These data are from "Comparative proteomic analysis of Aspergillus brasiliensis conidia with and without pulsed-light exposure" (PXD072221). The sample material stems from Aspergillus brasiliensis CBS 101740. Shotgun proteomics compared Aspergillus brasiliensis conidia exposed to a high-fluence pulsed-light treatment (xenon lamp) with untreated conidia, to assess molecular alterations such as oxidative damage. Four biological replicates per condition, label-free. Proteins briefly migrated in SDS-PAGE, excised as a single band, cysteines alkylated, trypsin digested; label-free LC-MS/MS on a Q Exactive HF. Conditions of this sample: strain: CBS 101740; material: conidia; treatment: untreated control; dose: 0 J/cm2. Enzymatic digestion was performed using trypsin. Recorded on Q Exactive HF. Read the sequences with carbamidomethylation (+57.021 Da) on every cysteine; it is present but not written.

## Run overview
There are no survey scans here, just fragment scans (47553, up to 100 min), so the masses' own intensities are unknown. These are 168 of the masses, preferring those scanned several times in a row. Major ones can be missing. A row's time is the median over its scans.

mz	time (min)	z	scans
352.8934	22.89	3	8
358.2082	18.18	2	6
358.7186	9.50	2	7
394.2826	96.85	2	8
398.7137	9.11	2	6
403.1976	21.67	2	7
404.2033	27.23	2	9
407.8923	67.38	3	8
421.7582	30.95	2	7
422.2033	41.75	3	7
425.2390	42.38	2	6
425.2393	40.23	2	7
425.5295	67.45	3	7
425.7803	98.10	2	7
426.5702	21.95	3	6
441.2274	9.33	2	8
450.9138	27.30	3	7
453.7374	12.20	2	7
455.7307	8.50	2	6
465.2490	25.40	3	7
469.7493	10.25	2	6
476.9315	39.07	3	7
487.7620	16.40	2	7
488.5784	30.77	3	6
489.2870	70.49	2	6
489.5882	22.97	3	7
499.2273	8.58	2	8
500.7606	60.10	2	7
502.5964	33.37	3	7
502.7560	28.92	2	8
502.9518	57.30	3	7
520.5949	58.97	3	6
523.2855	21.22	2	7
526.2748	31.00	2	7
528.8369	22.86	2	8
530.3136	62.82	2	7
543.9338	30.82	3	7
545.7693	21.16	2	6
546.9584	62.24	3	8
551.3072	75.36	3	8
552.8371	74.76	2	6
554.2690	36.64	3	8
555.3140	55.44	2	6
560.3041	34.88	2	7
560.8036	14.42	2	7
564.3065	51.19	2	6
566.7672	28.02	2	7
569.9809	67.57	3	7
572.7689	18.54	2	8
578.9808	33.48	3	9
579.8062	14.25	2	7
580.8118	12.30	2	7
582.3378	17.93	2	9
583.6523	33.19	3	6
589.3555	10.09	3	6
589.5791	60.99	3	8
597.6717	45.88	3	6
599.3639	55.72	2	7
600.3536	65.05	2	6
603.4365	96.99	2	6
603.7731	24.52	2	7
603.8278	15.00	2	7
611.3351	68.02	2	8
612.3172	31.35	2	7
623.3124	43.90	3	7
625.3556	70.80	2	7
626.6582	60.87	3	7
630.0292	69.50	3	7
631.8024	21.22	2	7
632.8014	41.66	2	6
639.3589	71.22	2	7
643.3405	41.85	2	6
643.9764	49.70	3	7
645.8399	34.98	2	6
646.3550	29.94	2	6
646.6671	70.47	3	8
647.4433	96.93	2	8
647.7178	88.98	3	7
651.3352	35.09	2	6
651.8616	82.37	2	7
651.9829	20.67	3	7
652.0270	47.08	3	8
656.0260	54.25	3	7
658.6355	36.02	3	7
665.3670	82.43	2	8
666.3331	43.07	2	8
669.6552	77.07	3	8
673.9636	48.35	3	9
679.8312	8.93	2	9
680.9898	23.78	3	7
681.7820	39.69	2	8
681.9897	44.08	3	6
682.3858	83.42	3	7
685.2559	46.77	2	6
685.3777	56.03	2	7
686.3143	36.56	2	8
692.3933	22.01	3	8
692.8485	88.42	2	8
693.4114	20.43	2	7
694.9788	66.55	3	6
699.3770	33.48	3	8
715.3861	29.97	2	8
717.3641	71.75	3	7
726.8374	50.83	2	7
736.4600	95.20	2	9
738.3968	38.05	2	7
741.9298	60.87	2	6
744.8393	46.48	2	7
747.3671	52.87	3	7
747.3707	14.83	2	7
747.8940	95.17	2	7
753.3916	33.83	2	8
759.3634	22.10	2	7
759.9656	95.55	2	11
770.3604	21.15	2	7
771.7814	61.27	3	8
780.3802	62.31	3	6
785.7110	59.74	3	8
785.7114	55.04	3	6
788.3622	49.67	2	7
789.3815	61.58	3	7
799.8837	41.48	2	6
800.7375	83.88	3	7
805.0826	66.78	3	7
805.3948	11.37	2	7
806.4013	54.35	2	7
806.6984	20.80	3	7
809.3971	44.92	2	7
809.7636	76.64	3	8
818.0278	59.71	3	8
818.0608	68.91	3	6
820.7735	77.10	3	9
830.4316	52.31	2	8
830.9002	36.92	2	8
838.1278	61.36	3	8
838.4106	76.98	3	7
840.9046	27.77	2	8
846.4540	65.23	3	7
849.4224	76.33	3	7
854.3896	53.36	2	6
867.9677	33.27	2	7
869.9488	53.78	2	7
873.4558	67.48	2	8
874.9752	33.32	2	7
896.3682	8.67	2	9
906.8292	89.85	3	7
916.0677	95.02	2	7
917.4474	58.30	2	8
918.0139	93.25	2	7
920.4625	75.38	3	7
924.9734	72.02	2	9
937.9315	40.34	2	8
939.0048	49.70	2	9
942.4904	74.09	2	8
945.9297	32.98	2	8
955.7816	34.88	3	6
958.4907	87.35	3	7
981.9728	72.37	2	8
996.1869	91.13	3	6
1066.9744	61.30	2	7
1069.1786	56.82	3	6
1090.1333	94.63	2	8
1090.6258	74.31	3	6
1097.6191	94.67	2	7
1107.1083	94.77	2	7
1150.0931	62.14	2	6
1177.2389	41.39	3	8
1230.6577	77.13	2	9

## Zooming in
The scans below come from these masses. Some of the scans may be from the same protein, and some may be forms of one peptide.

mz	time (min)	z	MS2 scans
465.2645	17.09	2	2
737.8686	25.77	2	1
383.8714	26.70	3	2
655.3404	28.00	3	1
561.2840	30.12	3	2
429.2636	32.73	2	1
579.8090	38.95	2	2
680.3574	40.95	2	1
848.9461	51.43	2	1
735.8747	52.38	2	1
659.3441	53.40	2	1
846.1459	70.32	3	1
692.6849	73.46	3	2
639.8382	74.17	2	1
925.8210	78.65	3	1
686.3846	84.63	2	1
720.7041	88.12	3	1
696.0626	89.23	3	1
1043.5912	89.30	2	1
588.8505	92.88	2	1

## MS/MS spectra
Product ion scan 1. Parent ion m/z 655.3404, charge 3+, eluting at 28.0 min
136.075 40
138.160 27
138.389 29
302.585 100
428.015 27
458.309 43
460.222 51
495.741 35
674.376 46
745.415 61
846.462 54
Hits: {"YAVRHEYAQTATDVIAR": 0.90}
Source protein: Glycerol-3-phosphate dehydrogenase (ASPBRDRAFT_122007, A0A1L9URF5)
Assignments:
mz,ion
136.08,imm. Y
458.31,y4
460.22,b7++
495.74,b8++
674.38,y6
745.42,y7
846.46,y8

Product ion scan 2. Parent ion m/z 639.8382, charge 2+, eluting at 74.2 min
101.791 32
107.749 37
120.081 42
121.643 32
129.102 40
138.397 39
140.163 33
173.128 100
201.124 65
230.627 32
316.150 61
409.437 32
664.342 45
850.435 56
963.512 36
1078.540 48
Hits: {"SLDLSVQDVFR": 0.90}
Source protein: Amidohydrolase-related domain-containing protein (ASPBRDRAFT_112027, A0A1L9V0X2)
Assignments:
mz,ion
120.08,imm. F
173.13,a2
201.12,b2
316.15,b3
664.34,y5
850.44,y7
963.51,y8
1078.54,y9

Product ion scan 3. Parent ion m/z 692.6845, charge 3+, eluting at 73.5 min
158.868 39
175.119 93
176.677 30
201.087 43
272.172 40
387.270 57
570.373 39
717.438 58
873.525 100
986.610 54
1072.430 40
Hits: {"QM(+15.99)AEEAVDEAIGVFGLKPR": 0.90}
Source protein: Glycerol-3-phosphate dehydrogenase (ASPBRDRAFT_122007, A0A1L9URF5)
Assignments:
mz,ion
175.12,y1
201.09,int(AE)
272.17,y2
570.37,y5
717.44,y6
873.53,y8
986.61,y9
1072.43,b10-H2O

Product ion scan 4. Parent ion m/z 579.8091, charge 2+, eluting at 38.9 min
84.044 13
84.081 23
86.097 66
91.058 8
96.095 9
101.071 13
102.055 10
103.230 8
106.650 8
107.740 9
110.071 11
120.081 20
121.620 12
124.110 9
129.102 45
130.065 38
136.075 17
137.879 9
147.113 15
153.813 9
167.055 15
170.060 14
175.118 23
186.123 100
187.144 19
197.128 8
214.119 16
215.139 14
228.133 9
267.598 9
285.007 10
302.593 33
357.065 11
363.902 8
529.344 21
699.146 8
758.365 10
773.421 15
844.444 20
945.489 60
Hits: {"NVTAEDLAAVR": 0.99}
Source protein: Aldolase (ASPBRDRAFT_134899, A0A1L9U838)
Assignments:
mz,ion
84.04,imm. E-H2O
86.10,imm. L/I
102.06,imm. E
175.12,y1
186.12,a2
214.12,b2
529.34,y5
773.42,y7
844.44,y8
945.49,y9

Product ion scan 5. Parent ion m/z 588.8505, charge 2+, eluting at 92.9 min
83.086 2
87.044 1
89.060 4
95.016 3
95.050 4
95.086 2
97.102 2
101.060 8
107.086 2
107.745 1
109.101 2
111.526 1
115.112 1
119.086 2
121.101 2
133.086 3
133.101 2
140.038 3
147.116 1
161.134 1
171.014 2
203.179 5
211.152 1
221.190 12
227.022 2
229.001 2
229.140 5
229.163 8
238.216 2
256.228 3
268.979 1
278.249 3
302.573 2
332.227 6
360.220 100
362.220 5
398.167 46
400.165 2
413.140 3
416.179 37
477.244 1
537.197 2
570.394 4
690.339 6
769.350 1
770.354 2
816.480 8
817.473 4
Hits: not identified

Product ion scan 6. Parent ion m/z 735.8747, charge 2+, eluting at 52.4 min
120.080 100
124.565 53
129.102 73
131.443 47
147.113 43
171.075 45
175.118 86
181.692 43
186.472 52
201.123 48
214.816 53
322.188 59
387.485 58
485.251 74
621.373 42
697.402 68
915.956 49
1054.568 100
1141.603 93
Hits: {"EAQSGGSGVVIYFR as its M+1 isotope": 0.90}
Source protein: Aldolase (ASPBRDRAFT_134899, A0A1L9U838)
Assignments:
mz,ion
120.08,imm. F
175.12,y1
322.19,y2
485.25,y3
697.40,y5
1054.57,y10
1141.60,y11

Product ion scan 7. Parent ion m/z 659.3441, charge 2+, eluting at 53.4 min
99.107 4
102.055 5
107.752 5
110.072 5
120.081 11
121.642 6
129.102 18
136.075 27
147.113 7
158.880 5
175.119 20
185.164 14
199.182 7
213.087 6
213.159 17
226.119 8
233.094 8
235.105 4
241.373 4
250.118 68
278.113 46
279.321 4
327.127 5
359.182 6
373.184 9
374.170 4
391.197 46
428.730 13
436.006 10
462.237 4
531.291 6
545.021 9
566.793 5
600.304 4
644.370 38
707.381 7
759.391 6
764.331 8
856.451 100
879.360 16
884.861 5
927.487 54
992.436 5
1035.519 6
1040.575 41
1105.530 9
Hits: {"NYLAPDINIER": 0.99}
Source protein: Glycerol-3-phosphate dehydrogenase (ASPBRDRAFT_122007, A0A1L9URF5)
Assignments:
mz,ion
102.06,imm. E
136.08,imm. Y
175.12,y1
213.09,int(PD)
250.12,a2
278.11,b2
373.18,b3-H2O
374.17,b3-NH3
391.20,b3
428.73,y7++
462.24,b4
531.29,y4
644.37,y5
759.39,y6
856.45,y7
927.49,y8
1040.58,y9

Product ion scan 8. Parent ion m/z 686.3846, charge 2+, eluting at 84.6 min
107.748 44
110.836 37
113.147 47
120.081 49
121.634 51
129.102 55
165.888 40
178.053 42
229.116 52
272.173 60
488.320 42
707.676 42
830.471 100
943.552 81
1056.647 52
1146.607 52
Hits: {"EWLLNDILLSR": 0.90}
Source protein: Annexin (ASPBRDRAFT_38696, A0A1L9UX60)
Assignments:
mz,ion
488.32,y4
830.47,y7
943.55,y8
1056.65,y9

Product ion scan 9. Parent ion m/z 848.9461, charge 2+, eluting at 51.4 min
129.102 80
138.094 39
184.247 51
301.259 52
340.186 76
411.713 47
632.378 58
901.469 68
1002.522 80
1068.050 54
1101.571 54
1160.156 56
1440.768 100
Hits: {"QQPIEVTGPDGSSIIR": 0.90}
Source protein: Transcription initiation factor TFIID subunit 4 (ASPBRDRAFT_27552, A0A1L9USI4)
Assignments:
mz,ion
340.19,int(PIE)
632.38,y6
901.47,y9
1002.52,y10
1101.57,y11
1440.77,y14

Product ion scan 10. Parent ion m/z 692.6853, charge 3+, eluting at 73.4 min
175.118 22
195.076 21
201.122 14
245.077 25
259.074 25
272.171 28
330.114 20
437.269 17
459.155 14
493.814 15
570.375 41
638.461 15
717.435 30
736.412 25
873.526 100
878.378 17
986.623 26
Same precursor as scan 3 and at about the same time. Recurring here: scan 3's y1, y2, y5, y6, y8 and y9.
Hits: {"QM(+15.99)AEEAVDEAIGVFGLKPR": 0.90}
Source protein: Glycerol-3-phosphate dehydrogenase (ASPBRDRAFT_122007, A0A1L9URF5)
Assignments:
mz,ion
175.12,y1
245.08,int(DE)
259.07,b2-NH3
272.17,y2
330.11,b3-NH3
437.27,y8++
459.16,b4-NH3
493.81,y9++
570.38,y5
717.44,y6
736.41,y14++
873.53,y8
986.62,y9

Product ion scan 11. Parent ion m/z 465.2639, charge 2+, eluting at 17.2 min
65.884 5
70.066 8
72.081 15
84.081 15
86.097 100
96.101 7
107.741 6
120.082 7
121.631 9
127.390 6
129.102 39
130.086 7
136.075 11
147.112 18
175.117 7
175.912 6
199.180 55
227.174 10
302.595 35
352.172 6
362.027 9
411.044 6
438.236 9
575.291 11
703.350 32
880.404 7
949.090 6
Hits: {"LIGAHGFSK": 0.99}
Source protein: Glycerol-3-phosphate dehydrogenase (ASPBRDRAFT_122007, A0A1L9URF5)
Assignments:
mz,ion
84.08,imm. K-NH3
86.10,imm. L/I
120.08,imm. F
129.10,y1-H2O
130.09,y1-NH3
147.11,y1
199.18,a2
227.17,b2
438.24,y4
575.29,y5
703.35,y7

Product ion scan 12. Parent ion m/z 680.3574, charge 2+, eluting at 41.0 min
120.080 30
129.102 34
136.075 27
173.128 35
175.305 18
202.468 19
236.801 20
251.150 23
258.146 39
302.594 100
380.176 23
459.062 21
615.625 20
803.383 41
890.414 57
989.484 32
Hits: {"SLGLVSPNGTVCR": 0.90}
Source protein: Cupin type-2 domain-containing protein (ASPBRDRAFT_134530, A0A1L9U889)
Assignments:
mz,ion
173.13,a2
258.15,b3
803.38,y7
890.41,y8
989.48,y9

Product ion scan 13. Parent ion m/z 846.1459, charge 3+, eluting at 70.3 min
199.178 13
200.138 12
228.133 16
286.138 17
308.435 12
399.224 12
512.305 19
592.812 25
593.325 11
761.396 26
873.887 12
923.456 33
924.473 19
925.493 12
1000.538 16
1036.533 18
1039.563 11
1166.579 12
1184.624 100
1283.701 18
Hits: {"PSTILLQNATVLVPSGDDVTPLRK as its M+2 isotope": 0.90}
Source protein: Amidohydrolase-related domain-containing protein (ASPBRDRAFT_112027, A0A1L9V0X2)
Assignments:
mz,ion
200.14,y3-NH3++
286.14,b3
399.22,b4
512.31,b5
592.81,y11++
925.49,y8-H2O
1000.54,y9
1039.56,b10
1184.62,y11
1283.70,y12

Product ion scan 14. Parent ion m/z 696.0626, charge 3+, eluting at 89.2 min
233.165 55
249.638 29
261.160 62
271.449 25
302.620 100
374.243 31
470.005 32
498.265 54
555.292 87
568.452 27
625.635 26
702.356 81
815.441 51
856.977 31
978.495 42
Hits: {"IFLPPIGGLTVYIFGPPER": 0.90}
Source protein: Aldolase (ASPBRDRAFT_134899, A0A1L9U838)
Assignments:
mz,ion
233.17,a2
249.64,y4++
261.16,b2
374.24,b3
498.27,y4
555.29,y5
702.36,y6
815.44,y7
856.98,y16++
978.50,y8

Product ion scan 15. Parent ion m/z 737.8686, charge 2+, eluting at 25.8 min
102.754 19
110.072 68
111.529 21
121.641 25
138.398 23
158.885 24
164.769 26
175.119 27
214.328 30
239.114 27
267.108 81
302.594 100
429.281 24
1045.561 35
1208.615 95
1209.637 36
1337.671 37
Hits: {"HEYAQTATDVIAR": 0.90}
Source protein: Glycerol-3-phosphate dehydrogenase (ASPBRDRAFT_122007, A0A1L9URF5)
Assignments:
mz,ion
110.07,imm. H
175.12,y1
239.11,a2
267.11,b2
1045.56,y10
1208.62,y11
1337.67,y12

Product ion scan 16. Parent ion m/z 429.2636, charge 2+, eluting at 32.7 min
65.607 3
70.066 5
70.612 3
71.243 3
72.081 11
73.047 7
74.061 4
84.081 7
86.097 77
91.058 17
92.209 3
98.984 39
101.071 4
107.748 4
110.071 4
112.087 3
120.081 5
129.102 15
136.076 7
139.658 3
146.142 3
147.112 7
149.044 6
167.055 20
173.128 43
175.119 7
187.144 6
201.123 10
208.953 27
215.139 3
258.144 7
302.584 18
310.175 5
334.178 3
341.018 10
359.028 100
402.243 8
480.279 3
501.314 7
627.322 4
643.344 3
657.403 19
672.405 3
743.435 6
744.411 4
Hits: {"TVGVVGLGR": 0.98}
Source protein: D-lactate dehydrogenase (ASPBRDRAFT_39709, A0A1L9US50)
Assignments:
mz,ion
72.08,imm. V
74.06,a1
86.10,imm. L/I
112.09,imm. R-NH3
173.13,a2
175.12,y1
201.12,b2
258.14,b3
402.24,y4
501.31,y5
657.40,y7

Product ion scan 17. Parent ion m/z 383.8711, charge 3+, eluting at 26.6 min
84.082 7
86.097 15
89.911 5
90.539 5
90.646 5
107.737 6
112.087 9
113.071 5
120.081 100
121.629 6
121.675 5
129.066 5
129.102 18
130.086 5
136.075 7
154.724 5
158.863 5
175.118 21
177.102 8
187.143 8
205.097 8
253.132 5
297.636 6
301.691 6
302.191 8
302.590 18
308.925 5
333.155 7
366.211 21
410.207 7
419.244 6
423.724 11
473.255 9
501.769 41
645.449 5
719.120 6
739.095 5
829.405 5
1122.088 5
Hits: {"FGVDEGTLRR": 0.99}
Source protein: Aldolase (ASPBRDRAFT_134899, A0A1L9U838)
Assignments:
mz,ion
86.10,imm. L/I
112.09,imm. R-NH3
120.08,imm. F
175.12,y1
177.10,a2
205.10,b2
301.69,y5++
366.21,y6++
423.72,y7++
473.26,y8++
501.77,y9++

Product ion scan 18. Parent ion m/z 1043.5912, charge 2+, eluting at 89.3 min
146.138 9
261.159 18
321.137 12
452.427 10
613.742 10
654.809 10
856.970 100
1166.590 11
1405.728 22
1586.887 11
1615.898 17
Hits: {"IFLPPIGGLTVYIFGPPER": 0.60, "something unlisted": 0.40}
Source protein: Aldolase (ASPBRDRAFT_134899, A0A1L9U838), if the peptide is right
Assignments:
mz,ion
261.16,b2
856.97,y16++
1405.73,y13
1615.90,y15

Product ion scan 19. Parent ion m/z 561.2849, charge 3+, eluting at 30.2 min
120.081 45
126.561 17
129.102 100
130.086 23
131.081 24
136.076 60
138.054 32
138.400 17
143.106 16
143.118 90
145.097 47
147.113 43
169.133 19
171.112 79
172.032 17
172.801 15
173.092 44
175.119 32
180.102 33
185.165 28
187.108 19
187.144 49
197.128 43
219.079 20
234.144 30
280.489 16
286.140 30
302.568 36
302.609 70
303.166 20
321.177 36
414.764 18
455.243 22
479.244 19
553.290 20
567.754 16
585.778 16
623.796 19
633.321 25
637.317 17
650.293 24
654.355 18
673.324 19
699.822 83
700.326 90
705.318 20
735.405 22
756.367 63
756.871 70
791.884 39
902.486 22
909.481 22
Hits: {"VAIVERDDFSAGTSSK": 0.99}
Source protein: Glycerol-3-phosphate dehydrogenase (ASPBRDRAFT_122007, A0A1L9URF5)
Assignments:
mz,ion
120.08,imm. F
129.10,y1-H2O
130.09,y1-NH3
143.12,a2
147.11,y1
171.11,b2
234.14,y2
303.17,y3-H2O
321.18,y3
479.24,y5
585.78,y11++
637.32,y7
650.29,y12++
699.82,y13++
700.33,y13++ M+1
756.37,y14++
756.87,y14++ M+1
791.88,y15++

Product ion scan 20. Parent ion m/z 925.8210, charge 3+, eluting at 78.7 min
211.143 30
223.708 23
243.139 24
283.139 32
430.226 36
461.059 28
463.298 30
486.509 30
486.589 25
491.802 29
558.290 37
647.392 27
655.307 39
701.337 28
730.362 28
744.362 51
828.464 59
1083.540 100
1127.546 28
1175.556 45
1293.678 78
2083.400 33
Hits: {"HIVLTTYPGQSGIDPIPLEWGAPDAK": 0.90}
Source protein: Aldolase (ASPBRDRAFT_134899, A0A1L9U838)
Assignments:
mz,ion
211.14,int(PI)
283.14,int(PGQ)
430.23,y4
463.30,b4
558.29,y6
647.39,b6-H2O
744.36,y7
828.46,b7
1083.54,y10
1293.68,y12

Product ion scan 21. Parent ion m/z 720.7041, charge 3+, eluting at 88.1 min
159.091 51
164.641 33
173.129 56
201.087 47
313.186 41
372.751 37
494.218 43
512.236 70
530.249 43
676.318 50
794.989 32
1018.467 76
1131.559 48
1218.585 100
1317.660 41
Hits: {"EALSEIAQVSLDNLEDWVK as its M+1 isotope": 0.90}
Source protein: D-lactate dehydrogenase (ASPBRDRAFT_39709, A0A1L9US50)
Assignments:
mz,ion
159.09,imm. W
201.09,b2
313.19,int(IAQ)
512.24,b5-H2O
530.25,b5
676.32,y5
1018.47,y8
1131.56,y9
1218.59,y10
1317.66,y11

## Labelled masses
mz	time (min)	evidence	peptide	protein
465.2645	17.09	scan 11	LIGAHGFSK	Glycerol-3-phosphate dehydrogenase (A0A1L9URF5)
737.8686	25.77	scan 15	HEYAQTATDVIAR	Glycerol-3-phosphate dehydrogenase (A0A1L9URF5)
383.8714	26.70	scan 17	FGVDEGTLRR	Aldolase (A0A1L9U838)
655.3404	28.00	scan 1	YAVRHEYAQTATDVIAR	Glycerol-3-phosphate dehydrogenase (A0A1L9URF5)
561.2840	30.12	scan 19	VAIVERDDFSAGTSSK	Glycerol-3-phosphate dehydrogenase (A0A1L9URF5)
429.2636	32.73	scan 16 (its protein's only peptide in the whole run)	TVGVVGLGR	D-lactate dehydrogenase (A0A1L9US50) (rests on one peptide)
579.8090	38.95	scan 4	NVTAEDLAAVR	Aldolase (A0A1L9U838)
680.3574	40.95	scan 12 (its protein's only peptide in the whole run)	SLGLVSPNGTVCR	Cupin type-2 domain-containing protein (A0A1L9U889) (rests on one peptide)
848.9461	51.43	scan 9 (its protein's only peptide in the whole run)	QQPIEVTGPDGSSIIR	Transcription initiation factor TFIID subunit 4 (A0A1L9USI4) (rests on one peptide)
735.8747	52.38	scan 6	EAQSGGSGVVIYFR as its M+1 isotope	Aldolase (A0A1L9U838)
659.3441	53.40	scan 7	NYLAPDINIER	Glycerol-3-phosphate dehydrogenase (A0A1L9URF5)
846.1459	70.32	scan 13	PSTILLQNATVLVPSGDDVTPLRK as its M+2 isotope	Amidohydrolase-related domain-containing protein (A0A1L9V0X2)
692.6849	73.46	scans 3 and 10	QM(+15.99)AEEAVDEAIGVFGLKPR	Glycerol-3-phosphate dehydrogenase (A0A1L9URF5)
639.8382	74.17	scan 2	SLDLSVQDVFR	Amidohydrolase-related domain-containing protein (A0A1L9V0X2)
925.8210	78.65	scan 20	HIVLTTYPGQSGIDPIPLEWGAPDAK	Aldolase (A0A1L9U838)
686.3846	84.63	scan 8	EWLLNDILLSR	Annexin (A0A1L9UX60)
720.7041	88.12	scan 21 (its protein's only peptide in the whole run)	EALSEIAQVSLDNLEDWVK as its M+1 isotope	D-lactate dehydrogenase (A0A1L9US50) (rests on one peptide)
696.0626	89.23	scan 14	IFLPPIGGLTVYIFGPPER	Aldolase (A0A1L9U838)
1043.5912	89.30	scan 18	IFLPPIGGLTVYIFGPPER (uncertain)	Aldolase (A0A1L9U838), if the peptide is right
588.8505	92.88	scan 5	unknown	-

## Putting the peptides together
- Scans 1, 3, 7, 10, 11, 15 and 19: 6 peptides of Glycerol-3-phosphate dehydrogenase (ASPBRDRAFT_122007, A0A1L9URF5). These scans cover residues 109-124, 396-406, 457-475, 509-517 and 579-595 of its 711 residues.
- Scans 2 and 13: 2 peptides of Amidohydrolase-related domain-containing protein (ASPBRDRAFT_112027, A0A1L9V0X2). These scans cover residues 2-25 and 345-355 of its 495 residues.
- Scans 4, 6, 14, 17 and 20: 5 peptides of Aldolase (ASPBRDRAFT_134899, A0A1L9U838). These scans cover residues 36-61, 213-222, 243-261, 304-317 and 430-440 of its 785 residues. Scan 18 may belong here too.
- Scans 16 and 21: 2 peptides of D-lactate dehydrogenase (ASPBRDRAFT_39709, A0A1L9US50). These scans cover residues 149-157 and 306-324 of its 349 residues.